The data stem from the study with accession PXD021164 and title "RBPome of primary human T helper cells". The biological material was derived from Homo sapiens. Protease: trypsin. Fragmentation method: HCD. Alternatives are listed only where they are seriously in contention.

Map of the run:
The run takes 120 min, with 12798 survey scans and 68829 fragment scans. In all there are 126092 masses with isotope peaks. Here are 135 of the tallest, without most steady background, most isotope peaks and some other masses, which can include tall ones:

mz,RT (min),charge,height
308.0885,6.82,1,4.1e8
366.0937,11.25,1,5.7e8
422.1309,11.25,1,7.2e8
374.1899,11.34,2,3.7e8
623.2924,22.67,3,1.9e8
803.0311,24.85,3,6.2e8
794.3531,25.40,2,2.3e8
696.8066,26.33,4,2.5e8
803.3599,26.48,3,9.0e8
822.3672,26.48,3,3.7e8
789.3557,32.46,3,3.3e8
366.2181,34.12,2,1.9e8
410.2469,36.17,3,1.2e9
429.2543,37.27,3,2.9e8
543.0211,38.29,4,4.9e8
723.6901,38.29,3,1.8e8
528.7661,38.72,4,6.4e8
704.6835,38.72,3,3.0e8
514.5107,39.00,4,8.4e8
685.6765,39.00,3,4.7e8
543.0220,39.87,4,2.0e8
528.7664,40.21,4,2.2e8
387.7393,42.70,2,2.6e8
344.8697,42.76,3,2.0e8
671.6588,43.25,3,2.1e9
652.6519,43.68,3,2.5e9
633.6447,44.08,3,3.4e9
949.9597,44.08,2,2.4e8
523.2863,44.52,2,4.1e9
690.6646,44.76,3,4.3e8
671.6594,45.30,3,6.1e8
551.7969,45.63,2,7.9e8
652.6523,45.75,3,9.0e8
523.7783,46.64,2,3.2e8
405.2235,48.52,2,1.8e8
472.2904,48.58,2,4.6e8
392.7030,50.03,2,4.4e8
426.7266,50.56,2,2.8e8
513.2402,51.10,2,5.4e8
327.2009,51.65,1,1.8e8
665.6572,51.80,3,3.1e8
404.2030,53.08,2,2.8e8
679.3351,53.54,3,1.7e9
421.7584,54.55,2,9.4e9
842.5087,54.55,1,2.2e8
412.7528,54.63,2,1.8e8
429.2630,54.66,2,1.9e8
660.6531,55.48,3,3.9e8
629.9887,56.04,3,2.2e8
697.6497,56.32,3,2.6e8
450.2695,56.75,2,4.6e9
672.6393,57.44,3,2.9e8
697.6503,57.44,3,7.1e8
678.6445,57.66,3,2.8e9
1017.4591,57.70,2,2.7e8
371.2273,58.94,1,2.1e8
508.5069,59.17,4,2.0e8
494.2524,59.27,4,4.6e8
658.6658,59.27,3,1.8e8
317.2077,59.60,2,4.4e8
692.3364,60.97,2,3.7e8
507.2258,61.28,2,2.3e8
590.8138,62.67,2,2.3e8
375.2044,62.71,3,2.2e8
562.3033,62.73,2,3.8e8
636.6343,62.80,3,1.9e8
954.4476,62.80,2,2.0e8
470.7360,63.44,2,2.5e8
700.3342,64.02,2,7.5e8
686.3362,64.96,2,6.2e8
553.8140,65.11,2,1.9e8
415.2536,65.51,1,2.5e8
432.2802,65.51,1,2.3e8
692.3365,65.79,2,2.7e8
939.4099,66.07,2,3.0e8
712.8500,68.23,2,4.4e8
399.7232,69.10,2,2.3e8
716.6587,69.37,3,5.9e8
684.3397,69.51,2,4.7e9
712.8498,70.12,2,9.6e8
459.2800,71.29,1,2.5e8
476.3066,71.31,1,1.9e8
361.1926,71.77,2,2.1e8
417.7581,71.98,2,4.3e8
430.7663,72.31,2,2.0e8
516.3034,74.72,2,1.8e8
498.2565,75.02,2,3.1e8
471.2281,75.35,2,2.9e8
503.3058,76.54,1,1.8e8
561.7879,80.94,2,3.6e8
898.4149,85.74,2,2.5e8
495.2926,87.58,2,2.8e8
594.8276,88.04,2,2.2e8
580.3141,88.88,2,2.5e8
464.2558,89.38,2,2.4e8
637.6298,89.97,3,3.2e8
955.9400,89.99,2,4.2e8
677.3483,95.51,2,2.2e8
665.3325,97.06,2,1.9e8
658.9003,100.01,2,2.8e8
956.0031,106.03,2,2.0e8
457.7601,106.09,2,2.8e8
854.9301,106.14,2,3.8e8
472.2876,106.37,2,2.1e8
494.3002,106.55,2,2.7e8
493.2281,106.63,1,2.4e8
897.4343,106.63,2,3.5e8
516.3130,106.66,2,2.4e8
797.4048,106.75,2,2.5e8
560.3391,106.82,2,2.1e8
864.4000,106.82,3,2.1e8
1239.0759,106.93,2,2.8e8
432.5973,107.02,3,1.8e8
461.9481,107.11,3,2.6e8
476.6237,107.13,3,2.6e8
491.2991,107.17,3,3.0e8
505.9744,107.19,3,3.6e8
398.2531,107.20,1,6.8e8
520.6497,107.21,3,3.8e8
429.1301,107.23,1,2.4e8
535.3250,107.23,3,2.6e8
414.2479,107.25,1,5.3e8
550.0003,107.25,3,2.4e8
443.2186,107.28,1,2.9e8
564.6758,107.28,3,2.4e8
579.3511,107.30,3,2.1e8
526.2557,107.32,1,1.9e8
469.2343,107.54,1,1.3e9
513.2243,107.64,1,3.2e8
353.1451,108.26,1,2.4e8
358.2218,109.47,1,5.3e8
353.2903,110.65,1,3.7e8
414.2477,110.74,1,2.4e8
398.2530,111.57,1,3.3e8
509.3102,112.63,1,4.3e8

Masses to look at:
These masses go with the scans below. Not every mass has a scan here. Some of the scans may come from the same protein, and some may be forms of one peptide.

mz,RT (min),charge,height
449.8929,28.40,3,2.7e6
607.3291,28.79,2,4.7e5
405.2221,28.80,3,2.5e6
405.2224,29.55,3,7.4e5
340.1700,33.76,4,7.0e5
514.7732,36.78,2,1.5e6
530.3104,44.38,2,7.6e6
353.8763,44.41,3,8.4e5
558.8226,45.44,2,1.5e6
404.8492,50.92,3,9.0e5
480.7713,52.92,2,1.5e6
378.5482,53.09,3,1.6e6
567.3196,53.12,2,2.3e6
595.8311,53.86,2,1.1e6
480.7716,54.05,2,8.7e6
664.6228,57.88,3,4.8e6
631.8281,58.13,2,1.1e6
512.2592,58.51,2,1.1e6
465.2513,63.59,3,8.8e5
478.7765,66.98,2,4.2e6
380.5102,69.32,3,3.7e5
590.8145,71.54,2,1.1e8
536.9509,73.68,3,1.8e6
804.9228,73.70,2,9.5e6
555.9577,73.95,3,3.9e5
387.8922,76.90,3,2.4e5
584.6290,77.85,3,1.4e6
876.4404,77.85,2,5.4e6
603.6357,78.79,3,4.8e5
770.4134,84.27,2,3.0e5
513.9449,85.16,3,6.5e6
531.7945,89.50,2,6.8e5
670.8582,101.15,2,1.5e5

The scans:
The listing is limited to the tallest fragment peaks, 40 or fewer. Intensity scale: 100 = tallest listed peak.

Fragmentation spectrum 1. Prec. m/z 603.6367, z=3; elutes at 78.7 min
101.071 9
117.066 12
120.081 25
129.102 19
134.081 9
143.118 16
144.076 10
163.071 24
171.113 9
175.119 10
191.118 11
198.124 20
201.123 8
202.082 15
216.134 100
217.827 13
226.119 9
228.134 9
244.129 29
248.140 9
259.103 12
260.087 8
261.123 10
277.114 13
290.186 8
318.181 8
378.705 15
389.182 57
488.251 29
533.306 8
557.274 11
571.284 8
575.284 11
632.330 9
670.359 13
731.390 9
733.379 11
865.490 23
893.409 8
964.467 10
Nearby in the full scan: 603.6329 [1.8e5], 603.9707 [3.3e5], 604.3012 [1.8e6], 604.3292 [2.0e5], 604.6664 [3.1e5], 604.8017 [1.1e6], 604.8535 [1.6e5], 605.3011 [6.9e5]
Match: [+57.0215]-IFVGNVSAAC[+57.0215]TSQELR
Est. probability: 0.35
Protein: RNA-binding protein 14 (RBM14, Q96PK6), if the peptide is right
Identified fragments: 120.081 = F immonium, 143.118 = a1, 670.359 = b6-NH3, 733.379 = y6, 964.467 = y8, 175.119 = y1, 101.071 = Q immonium, 171.113 = b1, 632.330 = y5, 893.409 = y7, 318.181 = b2, 571.284 = b5-NH3, 290.186 = a2

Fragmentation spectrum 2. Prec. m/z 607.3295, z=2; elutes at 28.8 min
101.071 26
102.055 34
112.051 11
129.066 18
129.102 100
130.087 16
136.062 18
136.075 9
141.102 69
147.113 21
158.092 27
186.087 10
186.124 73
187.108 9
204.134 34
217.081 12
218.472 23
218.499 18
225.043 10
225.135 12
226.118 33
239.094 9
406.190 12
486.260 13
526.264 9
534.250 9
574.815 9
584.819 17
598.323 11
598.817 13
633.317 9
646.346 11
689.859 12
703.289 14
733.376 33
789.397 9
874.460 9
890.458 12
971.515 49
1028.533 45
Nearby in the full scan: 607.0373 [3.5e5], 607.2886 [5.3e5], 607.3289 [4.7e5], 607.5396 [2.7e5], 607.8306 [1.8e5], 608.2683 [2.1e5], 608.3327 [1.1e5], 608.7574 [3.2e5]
Match: [+57.0215]-KGPGLAVQSGDK
Est. probability: 0.85
Protein: RNA-binding protein 14 (RBM14, Q96PK6)
Identified fragments: 129.102 = y1-H2O, 186.124 = b1, 971.515 = y10, 1028.533 = y11, 226.118 = b2-NH3, 101.071 = Q immonium, 147.113 = y1, 130.087 = y1-NH3, 598.817 = prec-NH3^2+, 486.260 = y10^2+, 406.190 = y4, 225.135 = b2-H2O, 598.323 = prec-H2O^2+, 874.460 = y9, 534.250 = y5, 633.317 = y6

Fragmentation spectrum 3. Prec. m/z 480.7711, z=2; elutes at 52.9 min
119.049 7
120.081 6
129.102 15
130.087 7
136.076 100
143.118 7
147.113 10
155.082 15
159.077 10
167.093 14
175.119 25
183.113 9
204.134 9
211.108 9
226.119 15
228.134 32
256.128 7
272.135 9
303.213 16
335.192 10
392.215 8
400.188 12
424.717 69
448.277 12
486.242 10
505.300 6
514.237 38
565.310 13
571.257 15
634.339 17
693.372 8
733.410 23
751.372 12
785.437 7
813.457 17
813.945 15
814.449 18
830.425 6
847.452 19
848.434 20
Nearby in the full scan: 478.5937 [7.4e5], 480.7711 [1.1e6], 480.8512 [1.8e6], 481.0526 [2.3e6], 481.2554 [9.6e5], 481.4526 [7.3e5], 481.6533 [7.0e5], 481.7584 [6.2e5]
Match: INVE[+57.0215]LSTK
Est. probability: 0.70
Protein: RNA-binding protein 14 (RBM14, Q96PK6), if the peptide is right
Identified fragments: 228.134 = b2, 733.410 = y6, 847.452 = y7, 634.339 = y5, 129.102 = y1-H2O, 448.277 = y4, 335.192 = y3, 147.113 = y1, 211.108 = b2-NH3, 130.087 = y1-NH3, 830.425 = y7-NH3

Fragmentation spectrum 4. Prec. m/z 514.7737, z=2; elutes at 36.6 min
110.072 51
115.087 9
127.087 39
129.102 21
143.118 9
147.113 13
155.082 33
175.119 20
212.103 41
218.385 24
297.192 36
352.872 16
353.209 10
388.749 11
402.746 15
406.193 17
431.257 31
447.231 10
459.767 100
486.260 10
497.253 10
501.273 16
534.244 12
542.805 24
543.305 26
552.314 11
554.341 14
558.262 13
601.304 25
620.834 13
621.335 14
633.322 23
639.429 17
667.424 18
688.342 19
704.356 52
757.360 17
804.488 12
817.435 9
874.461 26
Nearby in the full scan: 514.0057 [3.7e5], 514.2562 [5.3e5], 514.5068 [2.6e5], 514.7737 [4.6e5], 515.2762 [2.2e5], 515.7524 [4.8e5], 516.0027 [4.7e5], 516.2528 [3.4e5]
Against scan 2, the neutral mass is about 185.11 Da lighter. Recurring here: that scan's y1, y4, y5, y6, y9 and y10^2+.
Match: GPGLAVQSGDK
Est. probability: 0.99
Protein: RNA-binding protein 14 (RBM14, Q96PK6)
Identified fragments: 704.356 = y7, 212.103 = b3, 127.087 = a2, 155.082 = b2, 874.461 = y9, 633.322 = y6, 129.102 = y1-H2O, 406.193 = y4, 147.113 = y1, 534.244 = y5, 486.260 = y10^2+, 817.435 = y8

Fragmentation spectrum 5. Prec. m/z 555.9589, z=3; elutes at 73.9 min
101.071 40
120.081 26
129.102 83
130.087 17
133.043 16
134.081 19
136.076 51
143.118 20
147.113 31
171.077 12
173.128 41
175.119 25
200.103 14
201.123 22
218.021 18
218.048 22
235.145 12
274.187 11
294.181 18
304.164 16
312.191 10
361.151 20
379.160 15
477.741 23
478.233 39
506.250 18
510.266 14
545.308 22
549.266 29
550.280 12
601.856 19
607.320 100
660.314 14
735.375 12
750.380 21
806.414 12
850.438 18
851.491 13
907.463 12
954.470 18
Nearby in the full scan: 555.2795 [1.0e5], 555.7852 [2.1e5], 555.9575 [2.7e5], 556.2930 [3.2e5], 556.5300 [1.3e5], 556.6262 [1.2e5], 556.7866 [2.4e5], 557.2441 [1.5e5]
Match: [+57.0215]-ASYVAPLTAQPATYR
Est. probability: 0.75
Protein: RNA-binding protein 14 (RBM14, Q96PK6), if the peptide is right
Identified fragments: 607.320 = y5, 136.076 = Y immonium, 101.071 = a1, 478.233 = b4, 549.266 = b5, 175.119 = y1, 361.151 = b3-H2O, 294.181 = int(PLT-H2O), 304.164 = y5^2+, 379.160 = b3, 200.103 = int(AQ), 510.266 = y4, 806.414 = y7, 907.463 = y8, 550.280 = prec-NH3^3+, 735.375 = y6, 312.191 = int(PLT)

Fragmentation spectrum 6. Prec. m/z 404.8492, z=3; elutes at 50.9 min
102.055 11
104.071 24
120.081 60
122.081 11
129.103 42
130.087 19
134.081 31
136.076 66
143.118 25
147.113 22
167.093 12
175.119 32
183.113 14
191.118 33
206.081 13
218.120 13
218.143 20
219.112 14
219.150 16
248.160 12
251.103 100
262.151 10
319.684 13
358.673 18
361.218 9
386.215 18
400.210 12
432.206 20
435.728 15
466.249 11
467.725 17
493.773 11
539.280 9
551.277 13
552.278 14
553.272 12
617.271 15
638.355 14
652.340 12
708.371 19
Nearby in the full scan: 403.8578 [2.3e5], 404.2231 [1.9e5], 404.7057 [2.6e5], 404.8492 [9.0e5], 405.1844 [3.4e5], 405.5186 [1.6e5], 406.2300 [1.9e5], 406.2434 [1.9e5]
Match: DYAFVH[+57.0215]M[+15.9949]EK
Est. probability: 0.55
Lower-ranked matches: DYAFVHM[+15.9949]E[+57.0215]K - 0.20
Protein: RNA-binding protein 14 (RBM14, Q96PK6), if the peptide is right
Identified fragments for the leading candidate: 251.103 = a2, 136.076 = Y immonium, 120.081 = F immonium, 129.103 = y1-H2O, 147.113 = y1, 432.206 = y6^2+, 130.087 = y1-NH3, 358.673 = y5^2+, 467.725 = y7^2+, 617.271 = y4, 435.728 = y7-CH4SO^2+, 652.340 = y5-CH4SO, 553.272 = y4-CH4SO, 400.210 = y6-CH4SO^2+, 102.055 = E immonium

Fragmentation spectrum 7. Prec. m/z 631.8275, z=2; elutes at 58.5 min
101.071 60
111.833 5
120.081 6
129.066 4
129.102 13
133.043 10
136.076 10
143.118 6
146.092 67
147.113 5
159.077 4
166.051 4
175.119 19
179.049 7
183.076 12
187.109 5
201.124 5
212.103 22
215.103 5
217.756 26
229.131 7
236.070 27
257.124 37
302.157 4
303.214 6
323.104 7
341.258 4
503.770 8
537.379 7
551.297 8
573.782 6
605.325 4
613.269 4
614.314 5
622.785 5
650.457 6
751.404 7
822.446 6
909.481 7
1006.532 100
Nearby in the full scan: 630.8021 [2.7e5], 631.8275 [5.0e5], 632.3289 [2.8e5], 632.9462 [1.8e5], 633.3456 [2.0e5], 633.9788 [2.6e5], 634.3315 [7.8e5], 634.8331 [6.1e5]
Match: [+57.0215]-AQPSASLGVGYR
Est. probability: 0.85
Protein: RNA-binding protein 14 (RBM14, Q96PK6)
Identified fragments: 1006.532 = y10, 101.071 = a1, 257.124 = b2, 175.119 = y1, 136.076 = Y immonium, 503.770 = y10^2+, 551.297 = y5, 909.481 = y9, 229.131 = a2, 751.404 = y7, 822.446 = y8, 201.124 = int(SL), 129.066 = b1, 159.077 = int(SA)

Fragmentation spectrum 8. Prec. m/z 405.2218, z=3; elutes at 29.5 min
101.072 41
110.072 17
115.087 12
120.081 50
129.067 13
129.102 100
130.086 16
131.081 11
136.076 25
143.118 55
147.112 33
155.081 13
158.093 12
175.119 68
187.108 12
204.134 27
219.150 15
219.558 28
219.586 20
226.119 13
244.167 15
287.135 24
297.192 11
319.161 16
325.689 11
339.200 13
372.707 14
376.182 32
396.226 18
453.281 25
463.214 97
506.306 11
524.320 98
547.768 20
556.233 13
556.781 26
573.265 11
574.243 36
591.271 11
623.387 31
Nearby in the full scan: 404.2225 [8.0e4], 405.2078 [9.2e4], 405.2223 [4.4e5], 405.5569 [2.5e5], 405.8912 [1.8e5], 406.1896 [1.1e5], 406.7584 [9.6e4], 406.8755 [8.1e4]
Match: KGPGLAVQSGD[+57.0215]K
Est. probability: 0.70
Lower-ranked matches: KGPGLAVQSGDK[+57.0215] - 0.05
Protein: RNA-binding protein 14 (RBM14, Q96PK6), if the peptide is right
Identified fragments for the leading candidate: 129.102 = y1-H2O, 524.320 = b6, 463.214 = y4, 101.072 = Q immonium, 574.243 = y5-NH3, 147.112 = y1, 376.182 = y3, 623.387 = b7, 453.281 = b5, 287.135 = y5-H2O^2+, 319.161 = y2, 130.086 = y1-NH3, 339.200 = int(PGLA), 506.306 = b6-H2O, 591.271 = y5, 573.265 = y5-H2O

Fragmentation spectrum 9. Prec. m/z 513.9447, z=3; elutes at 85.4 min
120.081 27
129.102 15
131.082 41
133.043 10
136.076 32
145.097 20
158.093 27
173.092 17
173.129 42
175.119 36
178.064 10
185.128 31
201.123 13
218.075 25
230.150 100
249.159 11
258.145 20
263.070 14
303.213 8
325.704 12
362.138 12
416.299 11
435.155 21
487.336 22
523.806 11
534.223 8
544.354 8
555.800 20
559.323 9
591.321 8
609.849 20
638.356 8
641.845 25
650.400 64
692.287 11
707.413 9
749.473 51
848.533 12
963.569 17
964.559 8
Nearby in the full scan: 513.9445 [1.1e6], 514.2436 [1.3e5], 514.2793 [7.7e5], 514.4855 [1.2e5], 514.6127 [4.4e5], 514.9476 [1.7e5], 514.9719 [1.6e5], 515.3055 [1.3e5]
Match: [+57.0215]-TVTAM[+15.9949]DVVYALKR
Est. probability: 0.65
Protein: Histone H4 (H4C1, P62805), if the peptide is right
Identified fragments: 230.150 = a2, 650.400 = y5, 749.473 = y6, 173.129 = int(VT-CO), 131.082 = a1, 175.119 = y1, 136.076 = Y immonium, 185.128 = int(AL), 158.093 = y1-NH3, 641.845 = y11^2+, 487.336 = y4, 435.155 = int(TAM[+15.9949]D), 258.145 = b2, 609.849 = y11-CH4SO^2+, 555.800 = y9^2+, 145.097 = int(TA-CO), 173.092 = int(TA), 963.569 = y8, 263.070 = int(M[+15.9949]D), 201.123 = int(VT), 848.533 = y7, 362.138 = int(M[+15.9949]DV), 325.704 = y5^2+, 523.806 = y9-CH4SO^2+, 416.299 = y3, 692.287 = b6, 559.323 = y10-CH4SO^2+, 591.321 = y10^2+, 303.213 = y2

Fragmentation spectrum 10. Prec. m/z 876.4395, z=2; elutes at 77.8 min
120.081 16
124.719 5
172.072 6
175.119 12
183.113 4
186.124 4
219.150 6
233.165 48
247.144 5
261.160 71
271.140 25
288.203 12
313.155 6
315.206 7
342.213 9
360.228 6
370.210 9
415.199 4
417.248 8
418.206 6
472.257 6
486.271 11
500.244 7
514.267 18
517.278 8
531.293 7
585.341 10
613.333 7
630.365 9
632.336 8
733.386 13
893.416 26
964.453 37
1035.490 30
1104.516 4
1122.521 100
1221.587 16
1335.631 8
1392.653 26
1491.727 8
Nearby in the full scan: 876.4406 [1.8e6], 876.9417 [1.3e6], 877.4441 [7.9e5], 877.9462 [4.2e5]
Match: IFVGNVSAAC[+57.0215]TSQELR
Est. probability: 0.99
Protein: RNA-binding protein 14 (RBM14, Q96PK6)
Identified fragments: 1122.521 = y10, 261.160 = b2, 233.165 = a2, 964.453 = y8, 1035.490 = y9, 1392.653 = y13, 893.416 = y7, 271.140 = int(VGN), 514.267 = b5-NH3, 1221.587 = y11, 120.081 = F immonium, 733.386 = y6, 288.203 = y2, 175.119 = y1, 630.365 = b6, 370.210 = int(VGNV), 1335.631 = b13, 632.336 = y5, 417.248 = b4, 1491.727 = y14, 613.333 = b6-NH3, 531.293 = b5, 172.072 = int(GN), 360.228 = b3, 219.150 = int(FV-CO), 418.206 = int(FVGN), 247.144 = int(FV), 1104.516 = y10-H2O

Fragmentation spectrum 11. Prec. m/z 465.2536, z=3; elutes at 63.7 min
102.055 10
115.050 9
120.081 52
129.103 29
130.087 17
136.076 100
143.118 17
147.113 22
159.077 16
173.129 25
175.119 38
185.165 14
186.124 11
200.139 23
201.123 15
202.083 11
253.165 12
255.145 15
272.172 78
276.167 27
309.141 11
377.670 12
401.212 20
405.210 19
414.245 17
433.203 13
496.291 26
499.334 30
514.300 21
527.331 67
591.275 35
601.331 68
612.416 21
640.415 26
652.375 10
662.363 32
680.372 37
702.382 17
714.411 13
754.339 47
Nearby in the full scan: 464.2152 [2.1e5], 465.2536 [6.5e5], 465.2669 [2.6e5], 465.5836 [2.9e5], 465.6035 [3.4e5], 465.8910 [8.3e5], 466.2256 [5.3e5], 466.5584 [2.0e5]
Match: RISGLIYE[+57.0215]ETR
Est. probability: 0.70
Protein: Histone H4 (H4C1, P62805), if the peptide is right
Identified fragments: 136.076 = Y immonium, 527.331 = b5, 754.339 = y5, 175.119 = y1, 591.275 = y4, 499.334 = a5, 276.167 = y2, 640.415 = b6, 612.416 = a6, 405.210 = y3, 414.245 = b4, 253.165 = b2-NH3, 377.670 = y5^2+, 102.055 = E immonium

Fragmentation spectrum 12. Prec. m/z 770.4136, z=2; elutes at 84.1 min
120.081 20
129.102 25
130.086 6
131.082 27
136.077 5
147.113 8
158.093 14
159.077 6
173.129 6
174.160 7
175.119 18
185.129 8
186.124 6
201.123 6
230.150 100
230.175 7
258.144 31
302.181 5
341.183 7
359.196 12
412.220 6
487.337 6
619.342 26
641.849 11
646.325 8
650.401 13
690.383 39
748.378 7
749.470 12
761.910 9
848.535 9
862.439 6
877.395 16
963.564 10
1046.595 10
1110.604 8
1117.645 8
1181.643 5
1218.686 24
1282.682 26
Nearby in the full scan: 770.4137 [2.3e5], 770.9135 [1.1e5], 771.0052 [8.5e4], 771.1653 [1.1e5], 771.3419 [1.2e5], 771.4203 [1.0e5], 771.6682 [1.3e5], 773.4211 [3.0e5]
Match: [+57.0215]-TVTAM[+15.9949]DVVYALKR
Est. probability: 0.85
Protein: Histone H4 (H4C1, P62805)
Identified fragments: 230.150 = a2, 258.144 = b2, 131.082 = a1, 1282.682 = y11, 1218.686 = y11-CH4SO, 175.119 = y1, 158.093 = y1-NH3, 650.401 = y5, 359.196 = b3, 749.470 = y6, 641.849 = y11^2+, 963.564 = y8, 761.910 = prec-NH3^2+, 848.535 = y7, 1110.604 = y9, 185.129 = int(AL), 1117.645 = y10-CH4SO, 341.183 = b3-H2O, 487.337 = y4, 173.129 = int(VT-CO), 201.123 = int(VT), 412.220 = b4-H2O, 159.077 = b1, 1181.643 = y10, 136.077 = Y immonium

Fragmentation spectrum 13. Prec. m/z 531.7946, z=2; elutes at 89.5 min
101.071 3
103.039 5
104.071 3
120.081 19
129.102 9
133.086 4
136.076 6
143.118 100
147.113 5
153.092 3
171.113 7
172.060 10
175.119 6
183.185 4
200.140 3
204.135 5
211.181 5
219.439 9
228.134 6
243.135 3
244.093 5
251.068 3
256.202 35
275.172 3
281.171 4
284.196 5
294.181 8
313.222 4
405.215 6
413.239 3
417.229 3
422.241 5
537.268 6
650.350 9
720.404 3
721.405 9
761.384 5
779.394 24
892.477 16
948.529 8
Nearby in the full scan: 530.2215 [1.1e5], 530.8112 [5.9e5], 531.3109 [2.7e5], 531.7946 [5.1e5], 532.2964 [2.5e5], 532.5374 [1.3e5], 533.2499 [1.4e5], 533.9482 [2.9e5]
Match: [+57.0215]-ILELDQFK
Est. probability: 0.85
Protein: X-ray repair cross-complementing protein 6 (XRCC6, P12956)
Identified fragments: 143.118 = a1, 256.202 = a2, 779.394 = y6, 120.081 = F immonium, 892.477 = y7, 129.102 = y1-H2O, 650.350 = y5, 294.181 = y2, 171.113 = b1, 537.268 = y4, 405.215 = y3-NH3, 244.093 = int(DQ), 284.196 = b2, 761.384 = y6-H2O, 147.113 = y1, 422.241 = y3, 413.239 = b3, 101.071 = Q immonium, 243.135 = int(LE)

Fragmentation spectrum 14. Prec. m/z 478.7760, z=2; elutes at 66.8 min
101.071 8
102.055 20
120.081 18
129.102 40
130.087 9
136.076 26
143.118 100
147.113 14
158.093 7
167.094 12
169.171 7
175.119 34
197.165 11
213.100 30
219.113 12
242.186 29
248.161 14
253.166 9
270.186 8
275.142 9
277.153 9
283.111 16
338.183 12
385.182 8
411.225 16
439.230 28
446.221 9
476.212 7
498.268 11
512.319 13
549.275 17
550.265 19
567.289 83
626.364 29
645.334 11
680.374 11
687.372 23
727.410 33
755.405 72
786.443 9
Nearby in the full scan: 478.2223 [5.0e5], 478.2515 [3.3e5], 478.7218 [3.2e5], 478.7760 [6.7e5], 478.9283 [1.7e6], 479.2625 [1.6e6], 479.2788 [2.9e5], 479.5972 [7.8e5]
Match: [+57.0215]-IVYLYTK
Est. probability: 0.75
Protein: Large ribosomal subunit protein eL34 (RPL34, P49207), if the peptide is right
Identified fragments: 143.118 = a1, 129.102 = y1-H2O, 242.186 = a2, 136.076 = Y immonium, 687.372 = y5, 411.225 = y3, 248.161 = y2, 147.113 = y1, 130.087 = y1-NH3, 786.443 = y6

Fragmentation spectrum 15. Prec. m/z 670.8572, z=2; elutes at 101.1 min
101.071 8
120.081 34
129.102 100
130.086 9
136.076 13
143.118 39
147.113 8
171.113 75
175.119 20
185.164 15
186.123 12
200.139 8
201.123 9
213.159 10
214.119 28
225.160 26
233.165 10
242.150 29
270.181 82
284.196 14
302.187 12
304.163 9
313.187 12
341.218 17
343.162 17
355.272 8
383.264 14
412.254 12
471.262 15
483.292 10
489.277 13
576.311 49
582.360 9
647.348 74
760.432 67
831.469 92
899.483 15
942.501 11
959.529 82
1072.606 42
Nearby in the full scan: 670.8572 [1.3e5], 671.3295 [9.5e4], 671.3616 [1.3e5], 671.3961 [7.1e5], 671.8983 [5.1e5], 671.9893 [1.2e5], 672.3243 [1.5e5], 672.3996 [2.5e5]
Match: [+57.0215]-VGEVTYVELFK
Est. probability: 0.30
Protein: Myelin expression factor 2 (MYEF2, Q9P2K5), if the peptide is right
Identified fragments: 129.102 = a1, 120.081 = F immonium, 214.119 = b2, 343.162 = b3, 899.483 = y7, 136.076 = Y immonium, 186.123 = a2, 130.086 = y1-NH3, 147.113 = y1

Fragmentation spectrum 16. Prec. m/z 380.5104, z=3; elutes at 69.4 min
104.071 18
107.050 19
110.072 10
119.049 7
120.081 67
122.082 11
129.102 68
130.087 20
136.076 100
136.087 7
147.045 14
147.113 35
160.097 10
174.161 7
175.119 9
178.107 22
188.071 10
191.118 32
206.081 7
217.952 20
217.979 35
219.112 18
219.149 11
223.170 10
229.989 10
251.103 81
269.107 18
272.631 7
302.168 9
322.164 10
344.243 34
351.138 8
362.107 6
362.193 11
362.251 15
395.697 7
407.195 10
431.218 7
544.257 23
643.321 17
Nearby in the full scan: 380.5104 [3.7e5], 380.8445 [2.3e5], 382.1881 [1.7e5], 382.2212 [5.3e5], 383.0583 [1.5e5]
Match: DYAFVHMEK
Est. probability: 0.99
Protein: RNA-binding protein 14 (RBM14, Q96PK6)
Identified fragments: 136.076 = Y immonium, 251.103 = a2, 129.102 = y1-H2O, 120.081 = F immonium, 147.113 = y1, 191.118 = int(AF-CO), 544.257 = y4, 130.087 = y1-NH3, 219.112 = int(AF), 269.107 = int(HM), 643.321 = y5, 407.195 = y3, 322.164 = y5^2+, 110.072 = H immonium, 395.697 = y6^2+, 272.631 = y4^2+, 431.218 = y7^2+

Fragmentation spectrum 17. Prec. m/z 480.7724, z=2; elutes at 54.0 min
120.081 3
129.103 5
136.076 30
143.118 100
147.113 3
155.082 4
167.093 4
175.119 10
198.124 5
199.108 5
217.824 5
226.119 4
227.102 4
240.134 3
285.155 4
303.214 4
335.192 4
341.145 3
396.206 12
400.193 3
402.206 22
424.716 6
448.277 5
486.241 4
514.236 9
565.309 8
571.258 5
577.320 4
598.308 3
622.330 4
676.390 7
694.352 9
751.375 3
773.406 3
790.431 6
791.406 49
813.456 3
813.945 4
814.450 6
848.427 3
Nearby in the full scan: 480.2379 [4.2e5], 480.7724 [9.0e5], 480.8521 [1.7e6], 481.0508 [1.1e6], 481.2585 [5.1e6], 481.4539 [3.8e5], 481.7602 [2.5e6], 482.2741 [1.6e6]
Match: [+57.0215]-INVELSTK
Est. probability: 0.75
Protein: RNA-binding protein 14 (RBM14, Q96PK6), if the peptide is right
Identified fragments: 143.118 = a1, 676.390 = y6, 790.431 = y7, 448.277 = y4, 129.103 = y1-H2O, 335.192 = y3, 285.155 = b2, 577.320 = y5, 773.406 = y7-NH3, 147.113 = y1

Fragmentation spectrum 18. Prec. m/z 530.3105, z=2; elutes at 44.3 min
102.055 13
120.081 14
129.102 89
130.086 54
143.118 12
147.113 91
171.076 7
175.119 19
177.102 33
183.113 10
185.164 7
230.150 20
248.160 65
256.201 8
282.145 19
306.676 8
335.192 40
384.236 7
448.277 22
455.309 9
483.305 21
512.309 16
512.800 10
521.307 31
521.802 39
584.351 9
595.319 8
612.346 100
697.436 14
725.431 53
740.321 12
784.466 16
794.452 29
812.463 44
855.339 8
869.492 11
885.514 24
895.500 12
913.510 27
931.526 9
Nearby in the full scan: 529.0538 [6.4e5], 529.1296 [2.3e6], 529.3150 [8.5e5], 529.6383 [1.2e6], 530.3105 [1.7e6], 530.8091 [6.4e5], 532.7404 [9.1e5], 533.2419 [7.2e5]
Match: RINVELSTK
Est. probability: 0.99
Protein: RNA-binding protein 14 (RBM14, Q96PK6)
Identified fragments: 612.346 = b5, 147.113 = y1, 129.102 = y1-H2O, 248.160 = y2, 130.086 = y1-NH3, 725.431 = b6, 812.463 = b7, 335.192 = y3, 521.802 = prec-NH3^2+, 521.307 = prec-H2O^2+, 794.452 = b7-H2O, 913.510 = b8, 885.514 = a8, 448.277 = y4, 483.305 = b4, 230.150 = y2-H2O, 784.466 = a7, 697.436 = a6, 102.055 = E immonium, 895.500 = b8-H2O, 584.351 = a5, 455.309 = a4, 306.676 = b5^2+, 595.319 = b5-NH3, 384.236 = b3

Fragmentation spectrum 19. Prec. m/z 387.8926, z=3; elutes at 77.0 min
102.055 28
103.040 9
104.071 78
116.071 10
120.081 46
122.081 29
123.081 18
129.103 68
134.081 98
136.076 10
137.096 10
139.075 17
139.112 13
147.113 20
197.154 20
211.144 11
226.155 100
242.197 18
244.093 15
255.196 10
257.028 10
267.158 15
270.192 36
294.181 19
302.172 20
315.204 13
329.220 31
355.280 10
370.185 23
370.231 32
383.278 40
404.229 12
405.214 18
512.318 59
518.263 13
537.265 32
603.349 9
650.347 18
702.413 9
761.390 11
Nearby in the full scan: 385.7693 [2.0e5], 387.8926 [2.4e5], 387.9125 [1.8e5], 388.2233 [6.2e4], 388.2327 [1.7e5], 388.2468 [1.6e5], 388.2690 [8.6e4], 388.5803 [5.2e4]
Relative to scan 13, the neutral mass is about 99.08 Da heavier. The peaks in common include that scan's y1, y2, y4 and y5. Moved by the same mass: scan 13's b1 to 270.192 (b2 here), b2 to 383.278 (b3 here), b3 to 512.318 (b4 here).
Match: RILELDQFK
Est. probability: 0.99
Protein: X-ray repair cross-complementing protein 6 (XRCC6, P12956)
Identified fragments: 129.103 = y1-H2O, 512.318 = b4, 120.081 = F immonium, 383.278 = b3, 270.192 = b2, 537.265 = y4, 102.055 = E immonium, 147.113 = y1, 294.181 = y2, 405.214 = y3-NH3, 242.197 = a2, 650.347 = y5, 404.229 = y3-H2O, 355.280 = a3

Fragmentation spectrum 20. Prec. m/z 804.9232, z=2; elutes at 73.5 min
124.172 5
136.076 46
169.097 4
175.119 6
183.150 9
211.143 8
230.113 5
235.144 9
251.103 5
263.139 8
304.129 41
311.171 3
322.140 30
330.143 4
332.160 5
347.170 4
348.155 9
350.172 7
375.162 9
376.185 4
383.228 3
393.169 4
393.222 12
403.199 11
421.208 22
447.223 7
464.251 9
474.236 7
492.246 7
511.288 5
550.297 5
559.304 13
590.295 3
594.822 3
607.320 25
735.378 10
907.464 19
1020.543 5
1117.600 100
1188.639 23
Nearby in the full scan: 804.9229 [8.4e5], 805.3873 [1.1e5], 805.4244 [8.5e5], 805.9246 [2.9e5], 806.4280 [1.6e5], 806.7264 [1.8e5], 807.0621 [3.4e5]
Match: ASYVAPLTAQPATYR
Est. probability: 0.99
Protein: RNA-binding protein 14 (RBM14, Q96PK6)
Identified fragments: 1117.600 = y10, 136.076 = Y immonium, 304.129 = b3-H2O, 322.140 = b3, 607.320 = y5, 1188.639 = y11, 421.208 = b4, 907.464 = y8, 559.304 = y10^2+, 403.199 = b4-H2O, 735.378 = y6, 235.144 = int(YV-CO), 464.251 = a5, 183.150 = int(PL-CO), 263.139 = int(YV), 211.143 = int(PL), 350.172 = int(SYV), 474.236 = b5-H2O, 492.246 = b5, 175.119 = y1, 550.297 = y10-H2O^2+, 332.160 = int(SYV-H2O), 1020.543 = y9, 251.103 = int(SY), 511.288 = int(PLTAQ), 169.097 = int(AP), 594.822 = y11^2+, 590.295 = y5-NH3, 383.228 = int(APLT)

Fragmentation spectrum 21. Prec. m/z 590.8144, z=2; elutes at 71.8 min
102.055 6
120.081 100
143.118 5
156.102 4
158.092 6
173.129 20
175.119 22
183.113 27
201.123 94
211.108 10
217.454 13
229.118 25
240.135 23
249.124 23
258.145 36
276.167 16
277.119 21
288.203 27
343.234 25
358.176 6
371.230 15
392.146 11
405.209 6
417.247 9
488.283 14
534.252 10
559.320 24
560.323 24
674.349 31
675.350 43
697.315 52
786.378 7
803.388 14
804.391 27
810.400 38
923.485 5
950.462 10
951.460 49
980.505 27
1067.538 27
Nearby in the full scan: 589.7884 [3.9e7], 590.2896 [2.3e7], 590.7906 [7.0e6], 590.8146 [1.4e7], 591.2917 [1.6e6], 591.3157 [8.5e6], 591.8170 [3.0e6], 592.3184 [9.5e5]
Match: ISGLIYEETR
Est. probability: 0.99
Protein: Histone H4 (H4C1, P62805)
Identified fragments: 201.123 = b2, 697.315 = y5, 810.400 = y6, 258.145 = b3, 980.505 = y8, 1067.538 = y9, 183.113 = b2-H2O, 343.234 = a4, 240.135 = b3-H2O, 175.119 = y1, 173.129 = a2, 276.167 = y2, 371.230 = b4, 534.252 = y4, 102.055 = E immonium, 405.209 = y3, 158.092 = y1-NH3, 923.485 = y7

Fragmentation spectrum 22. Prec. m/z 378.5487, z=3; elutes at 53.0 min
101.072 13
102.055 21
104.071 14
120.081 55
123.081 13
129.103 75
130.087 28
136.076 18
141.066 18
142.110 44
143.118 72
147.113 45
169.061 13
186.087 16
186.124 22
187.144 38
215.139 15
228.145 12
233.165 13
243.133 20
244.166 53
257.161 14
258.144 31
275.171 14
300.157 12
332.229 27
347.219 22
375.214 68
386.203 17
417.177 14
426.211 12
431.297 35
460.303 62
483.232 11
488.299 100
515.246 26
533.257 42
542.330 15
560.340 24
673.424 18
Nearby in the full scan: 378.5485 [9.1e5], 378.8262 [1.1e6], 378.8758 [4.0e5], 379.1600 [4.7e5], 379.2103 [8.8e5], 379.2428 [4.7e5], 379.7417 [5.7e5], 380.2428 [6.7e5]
Match: RAFLIEEQK
Est. probability: 0.99
Protein: Large ribosomal subunit protein eL34 (RPL34, P49207)
Identified fragments: 488.299 = b4, 129.103 = y1-H2O, 375.214 = b3, 460.303 = a4, 120.081 = F immonium, 147.113 = y1, 533.257 = y4, 258.144 = y2-NH3, 130.087 = y1-NH3, 515.246 = y4-H2O, 347.219 = a3, 102.055 = E immonium, 386.203 = y3-H2O, 257.161 = y2-H2O, 275.171 = y2, 101.072 = Q immonium, 228.145 = b2

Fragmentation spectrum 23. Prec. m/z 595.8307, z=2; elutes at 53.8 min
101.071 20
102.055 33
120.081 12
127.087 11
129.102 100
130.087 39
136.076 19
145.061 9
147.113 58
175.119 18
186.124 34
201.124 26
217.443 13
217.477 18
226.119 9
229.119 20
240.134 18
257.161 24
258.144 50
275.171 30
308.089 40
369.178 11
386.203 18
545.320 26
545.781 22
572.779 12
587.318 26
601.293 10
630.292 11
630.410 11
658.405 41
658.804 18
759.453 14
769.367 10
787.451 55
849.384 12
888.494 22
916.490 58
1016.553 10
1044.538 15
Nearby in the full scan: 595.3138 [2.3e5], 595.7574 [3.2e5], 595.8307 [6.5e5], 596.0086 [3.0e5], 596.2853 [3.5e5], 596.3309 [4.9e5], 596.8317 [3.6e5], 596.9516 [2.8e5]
Match: [+57.0215]-RAFLIEEQK
Est. probability: 0.45
Protein: Large ribosomal subunit protein eL34 (RPL34, P49207), if the peptide is right
Identified fragments: 129.102 = y1-H2O, 916.490 = b7, 147.113 = y1, 787.451 = b6, 258.144 = y2-NH3, 658.405 = b5, 130.087 = y1-NH3, 102.055 = E immonium, 275.171 = y2, 545.320 = b4, 587.318 = prec-NH3^2+, 257.161 = y2-H2O, 888.494 = a7, 101.071 = Q immonium, 386.203 = y3-H2O, 1044.538 = b8, 759.453 = a6, 120.081 = F immonium, 630.410 = a5, 1016.553 = a8

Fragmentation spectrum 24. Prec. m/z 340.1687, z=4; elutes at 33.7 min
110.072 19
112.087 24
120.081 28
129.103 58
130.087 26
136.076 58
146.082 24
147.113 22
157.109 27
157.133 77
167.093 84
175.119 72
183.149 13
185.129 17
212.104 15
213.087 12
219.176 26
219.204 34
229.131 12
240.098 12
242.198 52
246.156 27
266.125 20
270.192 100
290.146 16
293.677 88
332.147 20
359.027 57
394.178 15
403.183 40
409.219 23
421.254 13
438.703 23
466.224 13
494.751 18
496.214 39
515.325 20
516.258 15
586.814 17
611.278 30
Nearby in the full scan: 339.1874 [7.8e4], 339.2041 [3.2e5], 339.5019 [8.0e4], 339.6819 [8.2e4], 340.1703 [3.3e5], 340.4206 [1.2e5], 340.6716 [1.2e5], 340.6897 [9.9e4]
Match: RLPDAH[+57.0215]SDYAR
Est. probability: 0.40
Protein: RNA-binding protein 14 (RBM14, Q96PK6), if the peptide is right
Identified fragments: 270.192 = b2, 175.119 = y1, 136.076 = Y immonium, 242.198 = a2, 403.183 = y6^2+, 496.214 = y8^2+, 611.278 = y5, 157.109 = y1-H2O, 246.156 = y2, 112.087 = R-NH3 immonium, 438.703 = y7^2+, 409.219 = y3, 266.125 = int(AH[+57.0215]), 110.072 = H immonium, 394.178 = y6-H2O^2+, 466.224 = b8-H2O^2+, 213.087 = int(PD), 229.131 = y2-NH3

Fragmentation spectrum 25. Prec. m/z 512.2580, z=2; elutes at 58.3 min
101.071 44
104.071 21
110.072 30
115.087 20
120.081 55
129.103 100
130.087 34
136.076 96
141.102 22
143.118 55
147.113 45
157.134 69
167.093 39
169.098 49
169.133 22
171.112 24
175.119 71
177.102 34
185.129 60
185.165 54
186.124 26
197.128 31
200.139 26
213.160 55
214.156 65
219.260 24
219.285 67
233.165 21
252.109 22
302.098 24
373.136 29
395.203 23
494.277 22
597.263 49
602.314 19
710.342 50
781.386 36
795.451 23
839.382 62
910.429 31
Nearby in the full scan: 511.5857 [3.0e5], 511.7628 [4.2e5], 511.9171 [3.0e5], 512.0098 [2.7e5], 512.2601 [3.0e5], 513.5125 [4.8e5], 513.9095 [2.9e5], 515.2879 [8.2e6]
Match: LAELSD[+57.0215]YR
Est. probability: 0.40
Protein: RNA-binding protein 14 (RBM14, Q96PK6), if the peptide is right
Identified fragments: 136.076 = Y immonium, 175.119 = y1, 157.134 = a2, 839.382 = y6, 185.129 = b2, 710.342 = y5, 597.263 = y4, 910.429 = y7

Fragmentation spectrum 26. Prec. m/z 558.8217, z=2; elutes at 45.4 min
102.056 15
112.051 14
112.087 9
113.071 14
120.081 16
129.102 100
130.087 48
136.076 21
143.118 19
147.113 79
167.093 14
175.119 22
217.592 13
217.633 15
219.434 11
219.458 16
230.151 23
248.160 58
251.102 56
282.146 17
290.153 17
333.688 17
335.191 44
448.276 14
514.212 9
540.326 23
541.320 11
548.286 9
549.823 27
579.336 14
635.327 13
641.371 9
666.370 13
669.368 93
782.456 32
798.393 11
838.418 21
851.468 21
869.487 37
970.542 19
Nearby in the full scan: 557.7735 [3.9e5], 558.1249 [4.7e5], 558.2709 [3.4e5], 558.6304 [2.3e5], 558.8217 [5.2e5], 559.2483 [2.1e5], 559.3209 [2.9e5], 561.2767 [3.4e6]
Compared with scan 18, this peptide measures about 57.02 Da heavier. Shared peaks include that scan's y1, y2, y3 and y4. Moved by the same mass: scan 18's b4 to 540.326, b5 to 669.368, b6 to 782.456, b7 to 869.487, b8 to 970.542.
Match: [+57.0215]-RINVELSTK
Est. probability: 0.50
Protein: RNA-binding protein 14 (RBM14, Q96PK6), if the peptide is right
Identified fragments: 129.102 = y1-H2O, 669.368 = b5, 147.113 = y1, 248.160 = y2, 130.087 = y1-NH3, 335.191 = y3, 869.487 = b7, 782.456 = b6, 549.823 = prec-H2O^2+, 230.151 = y2-H2O, 540.326 = b4, 851.468 = b7-H2O, 970.542 = b8, 102.056 = E immonium, 448.276 = y4, 641.371 = a5, 112.087 = R-NH3 immonium

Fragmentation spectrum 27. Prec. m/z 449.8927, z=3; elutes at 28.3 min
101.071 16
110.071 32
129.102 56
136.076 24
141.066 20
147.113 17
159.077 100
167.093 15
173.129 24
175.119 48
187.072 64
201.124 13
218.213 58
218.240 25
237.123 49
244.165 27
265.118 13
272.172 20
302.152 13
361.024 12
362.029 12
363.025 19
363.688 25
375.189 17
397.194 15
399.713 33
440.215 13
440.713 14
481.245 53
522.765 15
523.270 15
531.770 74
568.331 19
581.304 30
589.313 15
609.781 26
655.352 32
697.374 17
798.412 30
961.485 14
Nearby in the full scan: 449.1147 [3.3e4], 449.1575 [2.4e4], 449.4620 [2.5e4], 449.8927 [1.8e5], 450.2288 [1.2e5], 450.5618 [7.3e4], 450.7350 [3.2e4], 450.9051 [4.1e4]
Match: DAVTYTEH[+57.0215]AKR
Est. probability: 0.70
Protein: Histone H4 (H4C1, P62805), if the peptide is right
Identified fragments: 159.077 = a2, 531.770 = y8^2+, 187.072 = b2, 481.245 = y7^2+, 237.123 = int(TY-CO), 175.119 = y1, 399.713 = y6^2+, 110.071 = H immonium, 581.304 = y9^2+, 136.076 = Y immonium, 173.129 = int(VT-CO), 568.331 = y4, 697.374 = y5, 523.270 = y8-H2O^2+ iso1, 522.765 = y8-H2O^2+, 961.485 = y7, 201.124 = int(VT), 265.118 = int(TY)

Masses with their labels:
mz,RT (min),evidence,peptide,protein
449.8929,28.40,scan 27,DAVTYTEH[+57.0215]AKR (uncertain),"H4C1, if the peptide is right"
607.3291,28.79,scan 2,[+57.0215]-KGPGLAVQSGDK,RBM14
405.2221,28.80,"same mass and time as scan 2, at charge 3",[+57.0215]-KGPGLAVQSGDK,RBM14
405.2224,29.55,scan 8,KGPGLAVQSGD[+57.0215]K (uncertain),"RBM14, if the peptide is right"
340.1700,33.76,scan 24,RLPDAH[+57.0215]SDYAR (only a guess),"RBM14, if the peptide is right"
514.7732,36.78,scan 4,GPGLAVQSGDK,RBM14
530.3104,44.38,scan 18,RINVELSTK,RBM14
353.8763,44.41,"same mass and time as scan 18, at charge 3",RINVELSTK,RBM14
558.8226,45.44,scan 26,[+57.0215]-RINVELSTK (uncertain),"RBM14, if the peptide is right"
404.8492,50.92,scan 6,DYAFVH[+57.0215]M[+15.9949]EK (uncertain),"RBM14, if the peptide is right"
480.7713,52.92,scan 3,INVE[+57.0215]LSTK (uncertain),"RBM14, if the peptide is right"
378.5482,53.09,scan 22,RAFLIEEQK,RPL34
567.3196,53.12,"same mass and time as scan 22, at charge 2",RAFLIEEQK,RPL34
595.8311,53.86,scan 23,[+57.0215]-RAFLIEEQK (only a guess),"RPL34, if the peptide is right"
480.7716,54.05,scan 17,[+57.0215]-INVELSTK (uncertain),"RBM14, if the peptide is right"
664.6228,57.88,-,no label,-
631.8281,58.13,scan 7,[+57.0215]-AQPSASLGVGYR,RBM14
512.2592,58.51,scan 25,LAELSD[+57.0215]YR (only a guess),"RBM14, if the peptide is right"
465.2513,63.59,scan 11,RISGLIYE[+57.0215]ETR (uncertain),"H4C1, if the peptide is right"
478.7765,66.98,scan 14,[+57.0215]-IVYLYTK (uncertain),"RPL34, if the peptide is right"
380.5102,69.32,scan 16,DYAFVHMEK,RBM14
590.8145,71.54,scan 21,ISGLIYEETR,H4C1
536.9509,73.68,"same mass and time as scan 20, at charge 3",ASYVAPLTAQPATYR,RBM14
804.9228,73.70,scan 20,ASYVAPLTAQPATYR,RBM14
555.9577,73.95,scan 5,[+57.0215]-ASYVAPLTAQPATYR (uncertain),"RBM14, if the peptide is right"
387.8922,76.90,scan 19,RILELDQFK,XRCC6
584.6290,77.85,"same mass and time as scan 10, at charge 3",IFVGNVSAAC[+57.0215]TSQELR,RBM14
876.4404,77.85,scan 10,IFVGNVSAAC[+57.0215]TSQELR,RBM14
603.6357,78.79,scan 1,[+57.0215]-IFVGNVSAAC[+57.0215]TSQELR (only a guess),"RBM14, if the peptide is right"
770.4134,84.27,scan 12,[+57.0215]-TVTAM[+15.9949]DVVYALKR,H4C1
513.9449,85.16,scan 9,[+57.0215]-TVTAM[+15.9949]DVVYALKR (uncertain),"H4C1, if the peptide is right"
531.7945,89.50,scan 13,[+57.0215]-ILELDQFK,XRCC6
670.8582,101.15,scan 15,[+57.0215]-VGEVTYVELFK (only a guess),"MYEF2, if the peptide is right"

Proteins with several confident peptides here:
- Scans 2, 4, 7, 10, 16, 18 and 20: 7 peptides of RNA-binding protein 14 (RBM14, Q96PK6). These scans cover residues 81-96, 113-121, 141-149, 153-164, 224-238 and 251-262 of its 669 residues. Scans 1, 3, 5, 6, 8, 17, 24, 25 and 26 may belong here too.
- Scans 12 and 21: 2 peptides of Histone H4 (H4C1, P62805). These scans cover residues 47-56 and 81-93 of its 103 residues. Scans 9, 11 and 27 may belong here too.
- Scans 13 and 19: 2 peptides of X-ray repair cross-complementing protein 6 (XRCC6, P12956). These scans cover residues 115-123 of its 609 residues.